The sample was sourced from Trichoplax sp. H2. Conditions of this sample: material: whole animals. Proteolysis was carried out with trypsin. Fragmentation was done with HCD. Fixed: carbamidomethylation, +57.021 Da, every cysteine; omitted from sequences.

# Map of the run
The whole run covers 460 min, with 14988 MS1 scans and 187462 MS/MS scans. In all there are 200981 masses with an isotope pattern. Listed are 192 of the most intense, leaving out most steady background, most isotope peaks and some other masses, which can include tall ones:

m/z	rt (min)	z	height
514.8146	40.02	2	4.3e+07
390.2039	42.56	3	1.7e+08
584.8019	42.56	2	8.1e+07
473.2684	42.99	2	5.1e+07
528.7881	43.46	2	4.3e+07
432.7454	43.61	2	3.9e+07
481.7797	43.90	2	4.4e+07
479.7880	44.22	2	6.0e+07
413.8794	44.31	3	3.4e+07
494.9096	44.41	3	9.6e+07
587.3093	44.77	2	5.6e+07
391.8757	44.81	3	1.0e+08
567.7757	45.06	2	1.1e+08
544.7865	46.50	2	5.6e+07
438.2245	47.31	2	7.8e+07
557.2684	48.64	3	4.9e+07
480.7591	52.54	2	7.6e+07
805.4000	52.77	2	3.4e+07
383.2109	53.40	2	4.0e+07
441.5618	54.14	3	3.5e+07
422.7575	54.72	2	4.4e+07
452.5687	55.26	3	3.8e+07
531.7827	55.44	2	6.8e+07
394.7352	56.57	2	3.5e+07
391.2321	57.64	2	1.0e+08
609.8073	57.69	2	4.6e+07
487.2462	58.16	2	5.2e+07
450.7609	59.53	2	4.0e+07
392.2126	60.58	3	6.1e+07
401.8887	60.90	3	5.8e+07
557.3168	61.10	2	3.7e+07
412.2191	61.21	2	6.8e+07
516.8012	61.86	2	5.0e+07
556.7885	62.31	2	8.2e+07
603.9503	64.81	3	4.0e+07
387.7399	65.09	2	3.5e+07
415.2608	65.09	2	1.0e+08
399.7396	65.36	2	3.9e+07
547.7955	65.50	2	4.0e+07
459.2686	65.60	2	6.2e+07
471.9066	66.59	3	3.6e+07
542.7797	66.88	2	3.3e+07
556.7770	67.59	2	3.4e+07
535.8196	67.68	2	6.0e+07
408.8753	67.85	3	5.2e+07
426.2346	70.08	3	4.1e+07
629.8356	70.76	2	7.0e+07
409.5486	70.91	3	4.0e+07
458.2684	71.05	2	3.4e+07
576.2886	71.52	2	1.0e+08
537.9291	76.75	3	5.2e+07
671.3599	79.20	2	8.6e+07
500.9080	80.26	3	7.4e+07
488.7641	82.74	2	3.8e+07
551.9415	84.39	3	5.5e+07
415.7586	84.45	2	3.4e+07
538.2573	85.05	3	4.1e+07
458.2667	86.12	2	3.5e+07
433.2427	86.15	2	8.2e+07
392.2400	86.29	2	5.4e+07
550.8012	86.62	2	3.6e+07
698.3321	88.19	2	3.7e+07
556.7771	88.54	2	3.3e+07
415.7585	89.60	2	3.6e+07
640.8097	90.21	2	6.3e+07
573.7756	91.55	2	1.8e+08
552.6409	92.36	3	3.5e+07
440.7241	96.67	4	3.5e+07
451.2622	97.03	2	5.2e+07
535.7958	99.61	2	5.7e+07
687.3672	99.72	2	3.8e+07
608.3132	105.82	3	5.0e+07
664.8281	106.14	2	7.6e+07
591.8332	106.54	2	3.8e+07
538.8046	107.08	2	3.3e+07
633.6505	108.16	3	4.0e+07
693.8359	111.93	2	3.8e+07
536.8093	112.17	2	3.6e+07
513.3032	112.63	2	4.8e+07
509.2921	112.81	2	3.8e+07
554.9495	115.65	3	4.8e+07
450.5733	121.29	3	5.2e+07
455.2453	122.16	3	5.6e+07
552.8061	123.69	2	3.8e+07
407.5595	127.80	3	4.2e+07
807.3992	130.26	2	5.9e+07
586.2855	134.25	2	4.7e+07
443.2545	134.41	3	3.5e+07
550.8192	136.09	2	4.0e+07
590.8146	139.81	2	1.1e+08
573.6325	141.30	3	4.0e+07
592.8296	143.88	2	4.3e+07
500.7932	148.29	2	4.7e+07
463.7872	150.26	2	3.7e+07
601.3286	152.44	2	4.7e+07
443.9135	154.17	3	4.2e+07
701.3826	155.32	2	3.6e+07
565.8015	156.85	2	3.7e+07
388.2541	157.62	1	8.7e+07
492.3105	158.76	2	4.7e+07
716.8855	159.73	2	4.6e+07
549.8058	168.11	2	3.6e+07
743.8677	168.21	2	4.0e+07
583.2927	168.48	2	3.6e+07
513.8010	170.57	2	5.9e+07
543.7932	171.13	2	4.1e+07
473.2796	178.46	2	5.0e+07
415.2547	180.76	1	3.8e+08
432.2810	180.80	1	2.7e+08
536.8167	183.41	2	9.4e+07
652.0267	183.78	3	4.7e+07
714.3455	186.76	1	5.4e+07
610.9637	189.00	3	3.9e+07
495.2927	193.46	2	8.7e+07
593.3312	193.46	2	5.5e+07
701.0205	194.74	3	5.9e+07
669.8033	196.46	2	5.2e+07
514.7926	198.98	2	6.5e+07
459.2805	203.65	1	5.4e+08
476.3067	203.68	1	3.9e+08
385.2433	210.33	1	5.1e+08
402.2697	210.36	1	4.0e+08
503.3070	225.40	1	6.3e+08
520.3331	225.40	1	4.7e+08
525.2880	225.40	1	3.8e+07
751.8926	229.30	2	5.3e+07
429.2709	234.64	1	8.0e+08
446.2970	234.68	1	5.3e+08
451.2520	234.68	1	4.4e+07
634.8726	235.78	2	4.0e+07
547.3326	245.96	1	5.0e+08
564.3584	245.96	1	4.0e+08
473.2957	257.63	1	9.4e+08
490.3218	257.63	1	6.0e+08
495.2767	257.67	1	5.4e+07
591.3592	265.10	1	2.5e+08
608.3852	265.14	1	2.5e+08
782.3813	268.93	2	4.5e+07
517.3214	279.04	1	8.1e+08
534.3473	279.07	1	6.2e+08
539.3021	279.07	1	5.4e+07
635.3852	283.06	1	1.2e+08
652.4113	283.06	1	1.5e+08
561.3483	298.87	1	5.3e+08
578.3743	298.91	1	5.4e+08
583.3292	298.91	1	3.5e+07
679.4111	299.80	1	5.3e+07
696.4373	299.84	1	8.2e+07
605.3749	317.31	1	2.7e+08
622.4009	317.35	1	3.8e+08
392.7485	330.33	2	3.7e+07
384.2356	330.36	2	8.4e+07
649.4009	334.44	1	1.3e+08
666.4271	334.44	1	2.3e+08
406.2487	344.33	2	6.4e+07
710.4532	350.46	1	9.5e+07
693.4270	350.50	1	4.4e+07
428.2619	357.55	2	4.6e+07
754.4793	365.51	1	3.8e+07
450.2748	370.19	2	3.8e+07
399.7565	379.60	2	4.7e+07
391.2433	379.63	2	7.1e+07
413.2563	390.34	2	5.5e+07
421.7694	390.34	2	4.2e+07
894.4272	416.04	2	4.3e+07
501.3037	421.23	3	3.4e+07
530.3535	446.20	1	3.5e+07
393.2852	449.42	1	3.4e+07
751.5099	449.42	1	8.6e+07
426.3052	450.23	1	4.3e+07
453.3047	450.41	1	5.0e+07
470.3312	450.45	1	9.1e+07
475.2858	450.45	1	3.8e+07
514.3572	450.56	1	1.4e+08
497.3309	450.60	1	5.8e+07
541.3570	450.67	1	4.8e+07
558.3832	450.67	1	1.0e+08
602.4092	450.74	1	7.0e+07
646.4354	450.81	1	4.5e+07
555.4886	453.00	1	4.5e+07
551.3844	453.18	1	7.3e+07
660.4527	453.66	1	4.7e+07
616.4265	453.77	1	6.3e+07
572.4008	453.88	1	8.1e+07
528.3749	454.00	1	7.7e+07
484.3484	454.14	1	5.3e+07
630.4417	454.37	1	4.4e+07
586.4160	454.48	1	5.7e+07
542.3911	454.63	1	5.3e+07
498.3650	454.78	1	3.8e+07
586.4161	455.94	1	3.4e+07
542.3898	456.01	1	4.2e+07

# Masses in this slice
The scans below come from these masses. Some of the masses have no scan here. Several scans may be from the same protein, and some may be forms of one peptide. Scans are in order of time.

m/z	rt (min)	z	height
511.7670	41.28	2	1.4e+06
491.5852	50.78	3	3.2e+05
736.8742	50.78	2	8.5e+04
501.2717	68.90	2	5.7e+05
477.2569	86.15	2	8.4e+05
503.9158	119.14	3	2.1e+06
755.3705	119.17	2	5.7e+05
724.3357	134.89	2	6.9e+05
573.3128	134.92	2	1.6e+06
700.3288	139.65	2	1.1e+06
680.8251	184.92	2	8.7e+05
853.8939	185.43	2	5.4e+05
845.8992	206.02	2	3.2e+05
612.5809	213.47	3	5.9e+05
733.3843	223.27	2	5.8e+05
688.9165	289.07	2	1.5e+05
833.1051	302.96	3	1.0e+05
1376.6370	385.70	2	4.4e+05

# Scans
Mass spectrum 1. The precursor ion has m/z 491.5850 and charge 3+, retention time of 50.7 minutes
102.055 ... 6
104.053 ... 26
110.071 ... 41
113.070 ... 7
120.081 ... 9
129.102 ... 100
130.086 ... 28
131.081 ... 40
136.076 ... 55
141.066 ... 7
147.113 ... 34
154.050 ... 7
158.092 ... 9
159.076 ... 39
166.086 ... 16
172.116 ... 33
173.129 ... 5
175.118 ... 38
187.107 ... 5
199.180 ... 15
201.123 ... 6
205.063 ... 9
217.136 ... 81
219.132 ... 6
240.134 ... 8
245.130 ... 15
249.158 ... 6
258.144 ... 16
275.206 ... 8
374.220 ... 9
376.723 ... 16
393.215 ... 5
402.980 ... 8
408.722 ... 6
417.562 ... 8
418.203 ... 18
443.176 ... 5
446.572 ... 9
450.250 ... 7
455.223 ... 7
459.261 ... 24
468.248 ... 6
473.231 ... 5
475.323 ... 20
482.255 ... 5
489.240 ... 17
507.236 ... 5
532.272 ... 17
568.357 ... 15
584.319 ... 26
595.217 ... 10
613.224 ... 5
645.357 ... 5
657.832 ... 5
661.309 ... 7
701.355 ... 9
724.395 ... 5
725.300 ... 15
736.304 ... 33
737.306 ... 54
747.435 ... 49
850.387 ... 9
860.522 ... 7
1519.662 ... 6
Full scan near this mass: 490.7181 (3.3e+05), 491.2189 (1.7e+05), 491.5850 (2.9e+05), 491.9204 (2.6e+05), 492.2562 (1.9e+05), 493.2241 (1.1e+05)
ID: ASM[+15.9949]GSYIGSQTVKK, probability 0.99
Source protein: Proteasome subunit beta (TRIADDRAFT_55706, B3RVM5, Trichoplax adhaerens)
Ions assigned:
104.053 immonium M
129.102 y1-H2O
130.086 y1-NH3
131.081 a2
136.076 immonium Y
141.066 b2-H2O
147.113 y1
159.076 b2
240.134 int IGS-H2O
258.144 int IGS
275.206 y2
374.220 y7++
475.323 y4
584.319 y11++
595.217 b6-H2O
613.224 b6
657.832 y12++
701.355 y13++
747.435 y7
860.522 y8

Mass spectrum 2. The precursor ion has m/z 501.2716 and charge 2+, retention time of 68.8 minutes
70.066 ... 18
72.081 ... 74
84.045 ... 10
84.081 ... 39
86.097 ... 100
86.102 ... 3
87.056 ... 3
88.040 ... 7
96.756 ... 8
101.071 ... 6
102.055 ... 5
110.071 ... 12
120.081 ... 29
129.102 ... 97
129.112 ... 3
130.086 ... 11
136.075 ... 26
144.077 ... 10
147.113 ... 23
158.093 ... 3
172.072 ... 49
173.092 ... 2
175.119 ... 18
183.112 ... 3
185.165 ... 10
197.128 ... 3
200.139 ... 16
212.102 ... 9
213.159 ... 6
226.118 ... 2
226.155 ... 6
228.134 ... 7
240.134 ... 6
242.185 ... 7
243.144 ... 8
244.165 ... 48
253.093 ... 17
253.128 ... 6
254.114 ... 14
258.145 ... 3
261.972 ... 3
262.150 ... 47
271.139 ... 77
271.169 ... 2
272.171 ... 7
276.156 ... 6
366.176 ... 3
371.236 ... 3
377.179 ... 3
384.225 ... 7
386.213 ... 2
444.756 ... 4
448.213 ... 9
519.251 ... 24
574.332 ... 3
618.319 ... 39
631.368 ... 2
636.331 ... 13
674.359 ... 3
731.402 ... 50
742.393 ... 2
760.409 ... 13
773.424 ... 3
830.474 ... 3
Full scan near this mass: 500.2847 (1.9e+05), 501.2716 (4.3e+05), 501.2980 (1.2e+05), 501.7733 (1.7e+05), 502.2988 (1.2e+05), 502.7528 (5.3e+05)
ID: NGVIVAADSR, probability 0.99
Source protein: Proteasome subunit beta (TRIADDRAFT_55706, B3RVM5, Trichoplax adhaerens)
Ions assigned:
72.081 immonium V
86.097 immonium L/I
87.056 a1
88.040 immonium D
129.112 immonium R
144.077 a2
158.093 y1-NH3
172.072 b2
175.119 y1
185.165 int VI-CO
213.159 int VI
243.144 a3
253.128 b3-H2O
254.114 b3-NH3
262.150 y2
271.139 b3
377.179 y3
384.225 b4
448.213 y4
519.251 y5
618.319 y6
731.402 y7
830.474 y8

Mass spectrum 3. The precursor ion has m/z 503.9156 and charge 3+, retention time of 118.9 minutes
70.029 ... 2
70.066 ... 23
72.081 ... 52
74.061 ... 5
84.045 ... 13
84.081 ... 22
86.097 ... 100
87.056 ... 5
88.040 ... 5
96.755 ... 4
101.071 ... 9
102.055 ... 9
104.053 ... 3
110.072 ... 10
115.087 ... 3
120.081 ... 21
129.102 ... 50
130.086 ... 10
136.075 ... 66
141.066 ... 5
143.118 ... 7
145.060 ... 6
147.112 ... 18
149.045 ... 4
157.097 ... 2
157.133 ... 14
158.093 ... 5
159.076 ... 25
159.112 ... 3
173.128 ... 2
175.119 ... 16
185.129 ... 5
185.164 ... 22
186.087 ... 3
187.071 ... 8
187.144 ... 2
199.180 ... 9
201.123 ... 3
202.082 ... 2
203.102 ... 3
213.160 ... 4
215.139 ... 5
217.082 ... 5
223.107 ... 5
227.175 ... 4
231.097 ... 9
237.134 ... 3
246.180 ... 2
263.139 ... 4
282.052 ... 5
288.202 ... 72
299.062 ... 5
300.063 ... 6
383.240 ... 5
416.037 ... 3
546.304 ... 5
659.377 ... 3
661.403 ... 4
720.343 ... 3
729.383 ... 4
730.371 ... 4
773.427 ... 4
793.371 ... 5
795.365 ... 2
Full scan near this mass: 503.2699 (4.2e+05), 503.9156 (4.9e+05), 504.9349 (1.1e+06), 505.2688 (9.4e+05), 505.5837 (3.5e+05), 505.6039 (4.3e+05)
ID: DAYSGGSVNLYHVK, probability 0.99
Source protein: Proteasome subunit beta (TRIADDRAFT_55706, B3RVM5, Trichoplax adhaerens)
Ions assigned:
72.081 immonium V
74.061 y1++
84.081 immonium K-NH3
86.097 immonium L/I
87.056 immonium N
88.040 a1
110.072 immonium H
129.102 y1-H2O
130.086 y1-NH3
136.075 immonium Y
145.060 int SG
147.112 y1
159.076 a2
187.071 b2
202.082 int SGG
237.134 int HV
246.180 y2
383.240 y3
546.304 y4
773.427 y6

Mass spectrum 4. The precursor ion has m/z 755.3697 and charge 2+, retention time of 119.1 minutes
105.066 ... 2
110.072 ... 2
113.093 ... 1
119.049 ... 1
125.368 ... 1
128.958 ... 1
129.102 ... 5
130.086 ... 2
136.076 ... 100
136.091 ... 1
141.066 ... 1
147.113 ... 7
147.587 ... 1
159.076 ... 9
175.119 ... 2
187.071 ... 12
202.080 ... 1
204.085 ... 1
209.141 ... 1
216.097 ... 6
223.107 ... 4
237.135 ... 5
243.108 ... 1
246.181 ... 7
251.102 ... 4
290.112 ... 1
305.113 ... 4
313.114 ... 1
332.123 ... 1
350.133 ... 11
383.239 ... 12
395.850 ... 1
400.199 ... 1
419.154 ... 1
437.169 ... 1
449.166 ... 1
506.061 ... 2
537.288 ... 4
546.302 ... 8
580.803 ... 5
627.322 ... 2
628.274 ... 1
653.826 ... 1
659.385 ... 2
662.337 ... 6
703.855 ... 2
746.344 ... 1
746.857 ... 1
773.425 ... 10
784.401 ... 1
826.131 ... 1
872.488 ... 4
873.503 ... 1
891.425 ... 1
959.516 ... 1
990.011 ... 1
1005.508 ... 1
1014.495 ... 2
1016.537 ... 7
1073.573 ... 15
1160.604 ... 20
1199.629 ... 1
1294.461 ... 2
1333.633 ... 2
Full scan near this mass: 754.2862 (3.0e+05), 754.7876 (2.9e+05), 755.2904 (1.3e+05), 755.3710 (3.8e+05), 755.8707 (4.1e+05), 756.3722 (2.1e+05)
Same neutral mass as scan 3, in a different charge state and at about the same time. Shared peaks include scan 3's b2, y1, y2, y3, y4 and y6.
ID: DAYSGGSVNLYHVK, probability 0.99
Source protein: Proteasome subunit beta (TRIADDRAFT_55706, B3RVM5, Trichoplax adhaerens)
Ions assigned:
110.072 immonium H
129.102 y1-H2O
130.086 y1-NH3
136.076 immonium Y
147.113 y1
159.076 a2
187.071 b2
202.080 int SGG
209.141 int HV-CO
223.107 int YS-CO
237.135 int HV
246.181 y2
251.102 int YS
332.123 b3-H2O
350.133 b3
383.239 y3
400.199 int YHV
419.154 b4-H2O
437.169 b4
537.288 y10++
546.302 y4
580.803 y11++
653.826 y12-NH3++
659.385 y5
662.337 y12++
746.857 precursor-NH3++
773.425 y6
872.488 y7
1073.573 y10
1160.604 y11

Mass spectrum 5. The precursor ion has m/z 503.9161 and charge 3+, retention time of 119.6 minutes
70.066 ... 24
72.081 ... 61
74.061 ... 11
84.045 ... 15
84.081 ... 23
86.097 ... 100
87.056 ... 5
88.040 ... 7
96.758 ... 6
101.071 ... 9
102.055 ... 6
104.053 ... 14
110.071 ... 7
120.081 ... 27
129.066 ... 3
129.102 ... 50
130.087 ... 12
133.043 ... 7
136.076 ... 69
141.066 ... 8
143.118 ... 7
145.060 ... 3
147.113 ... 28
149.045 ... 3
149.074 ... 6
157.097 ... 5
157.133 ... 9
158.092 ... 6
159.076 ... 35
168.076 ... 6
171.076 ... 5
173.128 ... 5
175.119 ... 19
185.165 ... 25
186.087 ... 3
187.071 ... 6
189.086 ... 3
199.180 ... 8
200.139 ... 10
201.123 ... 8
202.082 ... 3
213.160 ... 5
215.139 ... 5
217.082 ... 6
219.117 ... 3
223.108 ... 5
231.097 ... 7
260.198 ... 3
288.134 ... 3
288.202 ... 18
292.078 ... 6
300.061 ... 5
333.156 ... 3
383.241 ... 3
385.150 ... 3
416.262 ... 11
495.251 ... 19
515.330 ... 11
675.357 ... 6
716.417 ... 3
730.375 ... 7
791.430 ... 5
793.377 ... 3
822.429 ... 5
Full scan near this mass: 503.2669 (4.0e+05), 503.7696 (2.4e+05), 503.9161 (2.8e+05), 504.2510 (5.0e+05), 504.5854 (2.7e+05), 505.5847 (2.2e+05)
The same precursor as scan 3. The peaks in common include scan 3's b2, y1, y1++ and y3.
ID: DAYSGGSVNLYHVK, probability 0.60
Source protein: Proteasome subunit beta (TRIADDRAFT_55706, B3RVM5, Trichoplax adhaerens), if the peptide is right
Ions assigned:
72.081 immonium V
74.061 y1++
84.081 immonium K-NH3
86.097 immonium L/I
87.056 immonium N
88.040 a1
110.071 immonium H
129.102 y1-H2O
130.087 y1-NH3
136.076 immonium Y
145.060 int SG
147.113 y1
159.076 a2
187.071 b2
202.082 int SGG
383.241 y3

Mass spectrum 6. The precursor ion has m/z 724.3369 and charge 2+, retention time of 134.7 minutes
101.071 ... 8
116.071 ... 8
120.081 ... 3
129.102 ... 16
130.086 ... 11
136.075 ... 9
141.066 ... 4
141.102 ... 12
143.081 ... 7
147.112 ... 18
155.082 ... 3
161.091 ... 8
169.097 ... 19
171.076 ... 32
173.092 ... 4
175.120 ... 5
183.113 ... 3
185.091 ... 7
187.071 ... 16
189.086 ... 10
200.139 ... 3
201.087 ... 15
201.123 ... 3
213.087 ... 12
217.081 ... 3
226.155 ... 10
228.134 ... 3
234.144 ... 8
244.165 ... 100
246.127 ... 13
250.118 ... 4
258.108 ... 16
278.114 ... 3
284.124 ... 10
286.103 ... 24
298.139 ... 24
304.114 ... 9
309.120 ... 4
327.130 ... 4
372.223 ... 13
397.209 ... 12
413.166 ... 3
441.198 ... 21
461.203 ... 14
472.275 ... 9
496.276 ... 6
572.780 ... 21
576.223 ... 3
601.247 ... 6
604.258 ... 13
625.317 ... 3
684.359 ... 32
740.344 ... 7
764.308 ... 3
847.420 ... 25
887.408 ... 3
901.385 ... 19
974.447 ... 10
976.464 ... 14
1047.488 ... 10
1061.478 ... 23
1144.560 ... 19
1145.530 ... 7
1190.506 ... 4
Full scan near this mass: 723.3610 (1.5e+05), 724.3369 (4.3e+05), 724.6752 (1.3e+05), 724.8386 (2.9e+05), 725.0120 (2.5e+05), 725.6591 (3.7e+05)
ID: STDPAEYPDIDPK, probability 0.90
Source protein: Glucose-methanol-choline oxidoreductase N-terminal domain-containing protein (TRIADDRAFT_53208, B3RNL5, Trichoplax adhaerens)
Ions assigned:
129.102 y1-H2O
130.086 y1-NH3
136.075 immonium Y
141.102 int PA-CO
147.112 y1
161.091 a2
169.097 int PA
171.076 b2-H2O
173.092 int AE-CO
185.091 int DP-CO
189.086 b2
201.087 int AE
213.087 int DP
217.081 int TD
226.155 y2-H2O
244.165 y2
284.124 int DPA
286.103 b3-H2O
298.139 int PAE
304.114 b3
413.166 int DPAE
441.198 int PDID
461.203 int PAEY
472.275 y4
572.780 y10++
601.247 b6
684.359 y6
764.308 b7
847.420 y7
976.464 y8
1047.488 y9
1144.560 y10

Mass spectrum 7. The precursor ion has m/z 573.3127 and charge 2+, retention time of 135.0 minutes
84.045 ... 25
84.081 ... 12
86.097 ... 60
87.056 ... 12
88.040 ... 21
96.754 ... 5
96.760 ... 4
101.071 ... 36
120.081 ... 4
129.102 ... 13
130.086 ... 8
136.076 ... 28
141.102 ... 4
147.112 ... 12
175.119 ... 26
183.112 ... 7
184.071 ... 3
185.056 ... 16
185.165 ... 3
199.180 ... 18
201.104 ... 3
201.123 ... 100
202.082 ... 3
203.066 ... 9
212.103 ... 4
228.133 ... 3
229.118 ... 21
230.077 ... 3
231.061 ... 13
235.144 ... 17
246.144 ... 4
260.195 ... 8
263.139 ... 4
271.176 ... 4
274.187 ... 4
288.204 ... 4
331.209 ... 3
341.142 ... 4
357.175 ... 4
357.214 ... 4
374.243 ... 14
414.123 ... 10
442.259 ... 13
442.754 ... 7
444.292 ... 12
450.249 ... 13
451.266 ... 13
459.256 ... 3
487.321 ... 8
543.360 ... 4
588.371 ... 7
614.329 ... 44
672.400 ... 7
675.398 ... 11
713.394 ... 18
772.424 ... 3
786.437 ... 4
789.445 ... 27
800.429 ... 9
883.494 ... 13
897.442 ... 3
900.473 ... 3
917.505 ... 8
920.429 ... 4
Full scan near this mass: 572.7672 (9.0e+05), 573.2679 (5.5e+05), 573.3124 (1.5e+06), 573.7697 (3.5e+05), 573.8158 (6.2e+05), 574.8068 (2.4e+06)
ID: DLQNSTLNLK, probability 0.99
Source protein: Glucose-methanol-choline oxidoreductase N-terminal domain-containing protein (TRIADDRAFT_53208, B3RNL5, Trichoplax adhaerens)
Ions assigned:
84.045 immonium Q-NH3
84.081 immonium K-NH3
86.097 immonium L/I
87.056 immonium N
88.040 a1
101.071 immonium Q
129.102 y1-H2O
130.086 y1-NH3
147.112 y1
184.071 int NS-H2O
201.123 a2
202.082 int NS
228.133 int LN
229.118 b2
260.195 y2
357.175 b3
357.214 y3-NH3
374.243 y3
450.249 y8-H2O++
459.256 y8++
487.321 y4
588.371 y5
675.398 y6
772.424 y7-NH3
789.445 y7
900.473 y8-NH3
917.505 y8

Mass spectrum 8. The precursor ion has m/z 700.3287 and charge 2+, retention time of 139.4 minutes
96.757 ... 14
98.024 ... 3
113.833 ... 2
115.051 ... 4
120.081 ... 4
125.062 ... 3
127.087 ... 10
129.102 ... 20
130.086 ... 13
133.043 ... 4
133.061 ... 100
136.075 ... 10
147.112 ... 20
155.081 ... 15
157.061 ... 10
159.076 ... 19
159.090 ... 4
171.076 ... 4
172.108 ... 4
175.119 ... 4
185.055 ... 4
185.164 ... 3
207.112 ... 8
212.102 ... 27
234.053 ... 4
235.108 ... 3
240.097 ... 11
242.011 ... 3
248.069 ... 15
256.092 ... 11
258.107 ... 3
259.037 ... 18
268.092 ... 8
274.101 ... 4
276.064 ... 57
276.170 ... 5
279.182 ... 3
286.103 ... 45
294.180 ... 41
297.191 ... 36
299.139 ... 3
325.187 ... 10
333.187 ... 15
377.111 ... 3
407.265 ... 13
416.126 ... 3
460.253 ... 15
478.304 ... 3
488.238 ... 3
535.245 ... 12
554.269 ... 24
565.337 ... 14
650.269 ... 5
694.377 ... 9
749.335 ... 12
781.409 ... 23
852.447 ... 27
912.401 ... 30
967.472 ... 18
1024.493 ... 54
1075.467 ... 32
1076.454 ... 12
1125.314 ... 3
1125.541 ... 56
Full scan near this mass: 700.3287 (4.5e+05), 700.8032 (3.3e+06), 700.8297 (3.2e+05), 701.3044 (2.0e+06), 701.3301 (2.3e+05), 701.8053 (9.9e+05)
ID: GPGLYYVDSDGTR, probability 0.99
Source protein: Proteasome subunit beta (TRIADDRAFT_55706, B3RVM5, Trichoplax adhaerens)
Ions assigned:
127.087 a2
136.075 immonium Y
155.081 b2
175.119 y1
212.102 b3
297.191 a4
325.187 b4
333.187 y3
535.245 y5
650.269 y6
749.335 y7
912.401 y8
1075.467 y9
Further peaks fit a co-eluting peptide: DCTGDASESAIFK, 2+, precursor 700.80. Ions: y1 147.112, b2 276.064, y2 294.180, b3 377.111, y3 407.265, y4 478.304, y5 565.337, y6 694.377, y7 781.409, y8 852.447, y9 967.472, y10 1024.493, y11 1125.541

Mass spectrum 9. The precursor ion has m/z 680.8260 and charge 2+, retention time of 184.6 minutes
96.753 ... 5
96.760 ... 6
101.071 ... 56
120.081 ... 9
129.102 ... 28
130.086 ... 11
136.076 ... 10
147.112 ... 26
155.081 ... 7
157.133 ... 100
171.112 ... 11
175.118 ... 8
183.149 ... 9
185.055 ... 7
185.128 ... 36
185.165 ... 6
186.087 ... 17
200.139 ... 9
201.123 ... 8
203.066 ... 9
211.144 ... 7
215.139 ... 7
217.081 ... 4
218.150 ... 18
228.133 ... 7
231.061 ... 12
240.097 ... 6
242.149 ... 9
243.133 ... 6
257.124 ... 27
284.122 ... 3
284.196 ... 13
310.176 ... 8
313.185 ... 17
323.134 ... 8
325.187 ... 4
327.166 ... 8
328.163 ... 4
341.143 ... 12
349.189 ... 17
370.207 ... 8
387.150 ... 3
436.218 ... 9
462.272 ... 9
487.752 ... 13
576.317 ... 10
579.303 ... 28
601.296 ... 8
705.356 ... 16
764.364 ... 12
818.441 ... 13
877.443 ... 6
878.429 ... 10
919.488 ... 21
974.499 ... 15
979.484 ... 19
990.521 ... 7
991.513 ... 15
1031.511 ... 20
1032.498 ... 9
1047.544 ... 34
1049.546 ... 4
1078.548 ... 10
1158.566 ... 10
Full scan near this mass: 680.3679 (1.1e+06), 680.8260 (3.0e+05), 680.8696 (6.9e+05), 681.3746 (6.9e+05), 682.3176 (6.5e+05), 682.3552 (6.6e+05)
ID: DDVGPLYYQYK, probability 0.99
Source protein: Proteasome subunit beta (TRIADDRAFT_55706, B3RVM5, Trichoplax adhaerens)
Ions assigned:
101.071 immonium Q
129.102 y1-H2O
130.086 y1-NH3
136.076 immonium Y
147.112 y1
203.066 a2
231.061 b2
310.176 y2
387.150 b4
487.752 y7++
601.296 y4
764.364 y5
877.443 y6
974.499 y7
1031.511 y8
Further peaks fit a co-eluting peptide: AIQGATLENIMAK, 2+, precursor 680.37. Ions: b2 185.128, y2 218.150, b3 313.185, y3 349.189, b4 370.207, y4 462.272, y5 576.317, y6 705.356, y7 818.441, y8 919.488, y9 990.521, y10 1047.544

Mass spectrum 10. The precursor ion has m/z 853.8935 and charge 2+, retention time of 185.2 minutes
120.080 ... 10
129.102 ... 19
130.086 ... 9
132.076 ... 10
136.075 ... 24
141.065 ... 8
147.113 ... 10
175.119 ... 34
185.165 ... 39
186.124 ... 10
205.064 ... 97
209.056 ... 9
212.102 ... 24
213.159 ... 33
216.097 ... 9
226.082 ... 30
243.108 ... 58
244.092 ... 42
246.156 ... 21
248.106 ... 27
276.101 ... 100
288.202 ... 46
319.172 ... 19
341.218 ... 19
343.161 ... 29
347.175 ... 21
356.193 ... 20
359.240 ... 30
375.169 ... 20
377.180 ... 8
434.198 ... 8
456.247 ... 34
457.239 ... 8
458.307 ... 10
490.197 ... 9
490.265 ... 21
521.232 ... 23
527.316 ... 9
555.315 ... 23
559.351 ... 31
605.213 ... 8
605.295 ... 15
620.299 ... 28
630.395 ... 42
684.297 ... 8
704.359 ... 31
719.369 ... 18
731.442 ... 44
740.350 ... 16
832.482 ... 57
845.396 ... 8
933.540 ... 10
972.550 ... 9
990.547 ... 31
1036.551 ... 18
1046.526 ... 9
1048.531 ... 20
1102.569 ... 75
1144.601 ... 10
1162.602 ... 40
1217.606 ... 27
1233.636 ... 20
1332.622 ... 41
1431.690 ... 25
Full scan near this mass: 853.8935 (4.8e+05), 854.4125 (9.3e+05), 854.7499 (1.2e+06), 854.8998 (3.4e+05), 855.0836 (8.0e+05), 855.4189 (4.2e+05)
ID: M[+15.9949]GAVDDPTTVVDSDLR, probability 0.90
Source protein: Glucose-methanol-choline oxidoreductase N-terminal domain-containing protein (TRIADDRAFT_53208, B3RNL5, Trichoplax adhaerens)
Ions assigned:
141.065 b2-CH4SO
175.119 y1
205.064 b2
212.102 b3-CH4SO
248.106 a3
276.101 b3
288.202 y2
343.161 int GAVD
347.175 a4
375.169 b4
490.197 b5
490.265 y4
605.213 b6
605.295 y5
704.359 y6
845.396 precursor-NH3++
1102.569 y10
1217.606 y11
1332.622 y12
1431.690 y13

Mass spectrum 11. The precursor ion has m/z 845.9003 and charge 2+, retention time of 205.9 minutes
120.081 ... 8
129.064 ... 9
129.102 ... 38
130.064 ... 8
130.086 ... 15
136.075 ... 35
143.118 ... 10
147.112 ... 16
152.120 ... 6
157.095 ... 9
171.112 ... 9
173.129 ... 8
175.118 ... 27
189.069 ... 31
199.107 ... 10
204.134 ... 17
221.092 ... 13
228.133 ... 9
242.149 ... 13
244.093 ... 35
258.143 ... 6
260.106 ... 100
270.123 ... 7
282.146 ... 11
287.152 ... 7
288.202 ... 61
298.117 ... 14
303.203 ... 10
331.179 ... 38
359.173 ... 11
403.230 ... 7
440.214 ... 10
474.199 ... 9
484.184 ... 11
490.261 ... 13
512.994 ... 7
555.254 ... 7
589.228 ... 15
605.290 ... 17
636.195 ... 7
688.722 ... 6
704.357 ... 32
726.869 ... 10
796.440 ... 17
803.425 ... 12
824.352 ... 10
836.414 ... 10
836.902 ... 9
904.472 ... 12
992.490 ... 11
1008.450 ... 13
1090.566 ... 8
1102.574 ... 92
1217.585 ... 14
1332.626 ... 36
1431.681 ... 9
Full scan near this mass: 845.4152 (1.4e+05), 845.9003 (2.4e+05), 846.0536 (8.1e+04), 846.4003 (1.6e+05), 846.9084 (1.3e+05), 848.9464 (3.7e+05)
Against scan 10, the neutral mass is about 15.99 Da lighter. Shared peaks include scan 10's y2, y4, y5, y6, y10, y11, y12 and y13. Shifted by that mass: scan 10's b4 to 359.173, b5 to 474.199, b6 to 589.228.
ID: MGAVDDPTTVVDSDLR, probability 0.99
Source protein: Glucose-methanol-choline oxidoreductase N-terminal domain-containing protein (TRIADDRAFT_53208, B3RNL5, Trichoplax adhaerens)
Ions assigned:
129.064 int GA
143.118 int AV-CO
171.112 int AV
175.118 y1
189.069 b2
199.107 int PT
228.133 int GAV
260.106 b3
288.202 y2
331.179 a4
359.173 b4
403.230 y3
474.199 b5
490.261 y4
589.228 b6
605.290 y5
704.357 y6
803.425 y7
836.902 precursor-H2O++
904.472 y8
1102.574 y10
1217.585 y11
1332.626 y12
1431.681 y13

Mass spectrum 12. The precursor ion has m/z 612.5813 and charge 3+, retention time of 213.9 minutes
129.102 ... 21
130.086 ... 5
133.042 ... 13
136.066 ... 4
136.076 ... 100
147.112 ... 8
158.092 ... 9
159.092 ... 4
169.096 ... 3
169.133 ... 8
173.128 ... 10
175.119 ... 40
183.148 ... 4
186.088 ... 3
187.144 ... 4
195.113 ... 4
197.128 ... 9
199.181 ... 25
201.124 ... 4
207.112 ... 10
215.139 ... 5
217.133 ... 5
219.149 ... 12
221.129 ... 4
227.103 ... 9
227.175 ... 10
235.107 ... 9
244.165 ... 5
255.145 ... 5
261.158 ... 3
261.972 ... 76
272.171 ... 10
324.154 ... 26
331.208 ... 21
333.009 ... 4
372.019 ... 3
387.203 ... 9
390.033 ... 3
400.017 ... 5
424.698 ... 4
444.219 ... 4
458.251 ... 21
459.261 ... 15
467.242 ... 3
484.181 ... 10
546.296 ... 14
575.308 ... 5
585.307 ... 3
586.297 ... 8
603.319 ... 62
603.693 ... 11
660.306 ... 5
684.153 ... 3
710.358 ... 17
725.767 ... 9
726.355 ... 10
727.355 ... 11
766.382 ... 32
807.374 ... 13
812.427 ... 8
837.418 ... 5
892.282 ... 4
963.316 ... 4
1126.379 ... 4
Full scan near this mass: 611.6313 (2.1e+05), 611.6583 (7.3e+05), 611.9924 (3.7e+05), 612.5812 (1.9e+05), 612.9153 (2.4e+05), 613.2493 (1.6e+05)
ID: no reliable match

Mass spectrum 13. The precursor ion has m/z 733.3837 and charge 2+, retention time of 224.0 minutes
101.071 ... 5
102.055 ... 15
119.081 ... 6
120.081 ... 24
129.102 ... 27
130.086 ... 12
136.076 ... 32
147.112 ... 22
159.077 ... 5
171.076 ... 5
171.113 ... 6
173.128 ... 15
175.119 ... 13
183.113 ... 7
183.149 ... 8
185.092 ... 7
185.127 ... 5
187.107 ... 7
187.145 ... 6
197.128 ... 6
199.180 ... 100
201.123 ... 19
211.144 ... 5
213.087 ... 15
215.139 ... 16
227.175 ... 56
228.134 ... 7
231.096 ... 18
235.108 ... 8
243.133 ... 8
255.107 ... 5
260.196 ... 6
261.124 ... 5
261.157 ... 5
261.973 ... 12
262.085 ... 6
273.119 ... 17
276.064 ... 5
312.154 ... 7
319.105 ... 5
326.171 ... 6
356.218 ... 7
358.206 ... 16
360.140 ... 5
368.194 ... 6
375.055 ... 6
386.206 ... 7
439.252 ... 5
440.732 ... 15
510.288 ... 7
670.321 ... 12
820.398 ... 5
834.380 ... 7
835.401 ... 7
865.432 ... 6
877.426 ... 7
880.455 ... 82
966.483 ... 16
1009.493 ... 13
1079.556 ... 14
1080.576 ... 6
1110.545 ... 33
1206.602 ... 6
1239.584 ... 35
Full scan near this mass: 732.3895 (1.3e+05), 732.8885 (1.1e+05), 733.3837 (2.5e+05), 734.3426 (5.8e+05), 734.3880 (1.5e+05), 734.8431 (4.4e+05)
ID: LLETEPLCSYIK, probability 0.99
Source protein: Glucose-methanol-choline oxidoreductase N-terminal domain-containing protein (TRIADDRAFT_53208, B3RNL5, Trichoplax adhaerens)
Ions assigned:
102.055 immonium E
129.102 y1-H2O
130.086 y1-NH3
136.076 immonium Y
147.112 y1
183.149 int PL-CO
199.180 a2
211.144 int PL
213.087 int ET-H2O
215.139 int LE-CO
227.175 b2
231.096 int ET
243.133 int LE
260.196 y2
356.218 b3
360.140 int ETE
439.252 b4-H2O
440.732 y7++
510.288 y4
670.321 y5
880.455 y7
1009.493 y8
1110.545 y9
1239.584 y10

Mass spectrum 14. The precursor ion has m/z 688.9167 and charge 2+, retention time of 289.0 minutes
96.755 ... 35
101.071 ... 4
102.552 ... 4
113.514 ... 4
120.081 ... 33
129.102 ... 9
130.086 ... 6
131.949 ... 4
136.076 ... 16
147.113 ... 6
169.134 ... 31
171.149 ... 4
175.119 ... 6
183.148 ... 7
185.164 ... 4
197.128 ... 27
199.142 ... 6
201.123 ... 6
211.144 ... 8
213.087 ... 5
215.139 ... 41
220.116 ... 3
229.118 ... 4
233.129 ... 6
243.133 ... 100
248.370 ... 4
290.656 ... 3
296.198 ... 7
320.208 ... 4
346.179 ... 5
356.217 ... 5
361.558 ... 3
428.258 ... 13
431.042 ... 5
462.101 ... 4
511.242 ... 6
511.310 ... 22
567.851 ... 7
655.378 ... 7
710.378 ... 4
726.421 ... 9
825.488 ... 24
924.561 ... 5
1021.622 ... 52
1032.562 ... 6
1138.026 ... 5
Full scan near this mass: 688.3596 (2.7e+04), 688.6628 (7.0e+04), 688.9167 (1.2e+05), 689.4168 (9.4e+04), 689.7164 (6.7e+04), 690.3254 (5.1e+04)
ID: LEIPVVANLPVGR, probability 0.99
Source protein: Glucose-methanol-choline oxidoreductase N-terminal domain-containing protein (TRIADDRAFT_53208, B3RNL5, Trichoplax adhaerens)
Ions assigned:
169.134 int PV-CO
171.149 int VV-CO
175.119 y1
183.148 int IP-CO
197.128 int PV
199.142 int VV
211.144 int IP
215.139 a2
243.133 b2
296.198 int PVV
356.217 b3
428.258 y4
511.310 y10++
567.851 y11++
726.421 y7
825.488 y8
924.561 y9

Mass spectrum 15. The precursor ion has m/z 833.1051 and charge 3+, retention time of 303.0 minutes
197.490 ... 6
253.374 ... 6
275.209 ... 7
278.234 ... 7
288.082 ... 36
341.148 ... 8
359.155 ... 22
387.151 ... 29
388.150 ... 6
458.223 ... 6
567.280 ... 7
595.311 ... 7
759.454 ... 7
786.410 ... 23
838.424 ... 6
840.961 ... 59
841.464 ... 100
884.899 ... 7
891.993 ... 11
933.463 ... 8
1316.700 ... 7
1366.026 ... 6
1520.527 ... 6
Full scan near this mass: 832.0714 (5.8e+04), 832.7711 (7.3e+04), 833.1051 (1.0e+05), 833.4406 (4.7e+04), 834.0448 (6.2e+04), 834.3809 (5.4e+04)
ID: no confident match

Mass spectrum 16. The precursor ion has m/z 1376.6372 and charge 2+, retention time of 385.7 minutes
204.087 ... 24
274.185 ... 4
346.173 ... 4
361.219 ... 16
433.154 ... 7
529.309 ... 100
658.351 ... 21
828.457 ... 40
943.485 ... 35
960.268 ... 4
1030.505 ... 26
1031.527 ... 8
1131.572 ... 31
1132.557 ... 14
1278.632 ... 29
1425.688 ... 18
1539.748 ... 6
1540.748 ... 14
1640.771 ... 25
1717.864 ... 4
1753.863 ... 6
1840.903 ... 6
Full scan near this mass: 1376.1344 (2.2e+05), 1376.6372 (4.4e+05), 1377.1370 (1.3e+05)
ID: no reliable match

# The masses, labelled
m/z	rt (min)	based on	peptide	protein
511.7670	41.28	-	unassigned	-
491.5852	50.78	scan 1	ASM[+15.9949]GSYIGSQTVKK	Proteasome subunit beta (B3RVM5)
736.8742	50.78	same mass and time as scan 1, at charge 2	ASM[+15.9949]GSYIGSQTVKK	Proteasome subunit beta (B3RVM5)
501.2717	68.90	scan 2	NGVIVAADSR	Proteasome subunit beta (B3RVM5)
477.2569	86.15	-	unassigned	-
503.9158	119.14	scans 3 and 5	DAYSGGSVNLYHVK	Proteasome subunit beta (B3RVM5)
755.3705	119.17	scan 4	DAYSGGSVNLYHVK	Proteasome subunit beta (B3RVM5)
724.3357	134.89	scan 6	STDPAEYPDIDPK	Glucose-methanol-choline oxidoreductase N-terminal domain-containing protein (B3RNL5)
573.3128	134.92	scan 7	DLQNSTLNLK	Glucose-methanol-choline oxidoreductase N-terminal domain-containing protein (B3RNL5)
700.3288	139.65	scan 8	GPGLYYVDSDGTR	Proteasome subunit beta (B3RVM5)
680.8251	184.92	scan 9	DDVGPLYYQYK	Proteasome subunit beta (B3RVM5)
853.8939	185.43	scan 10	M[+15.9949]GAVDDPTTVVDSDLR	Glucose-methanol-choline oxidoreductase N-terminal domain-containing protein (B3RNL5)
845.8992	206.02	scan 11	MGAVDDPTTVVDSDLR	Glucose-methanol-choline oxidoreductase N-terminal domain-containing protein (B3RNL5)
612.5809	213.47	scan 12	unassigned	-
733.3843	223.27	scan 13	LLETEPLCSYIK	Glucose-methanol-choline oxidoreductase N-terminal domain-containing protein (B3RNL5)
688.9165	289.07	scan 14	LEIPVVANLPVGR	Glucose-methanol-choline oxidoreductase N-terminal domain-containing protein (B3RNL5)
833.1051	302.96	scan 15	unassigned	-
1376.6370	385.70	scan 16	unassigned	-

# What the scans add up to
- Scans 1, 2, 3, 4, 8 and 9: 5 peptides of Proteasome subunit beta (TRIADDRAFT_55706, B3RVM5, Trichoplax adhaerens). These scans cover residues 83-106, 181-193, 240-253 and 263-273 of its 276 residues. Scan 5 may belong here too.
- Scans 6, 7, 10, 11, 13 and 14: 5 peptides of Glucose-methanol-choline oxidoreductase N-terminal domain-containing protein (TRIADDRAFT_53208, B3RNL5, Trichoplax adhaerens). These scans cover residues 277-289, 305-314, 419-431, 452-463 and 502-517 of its 556 residues.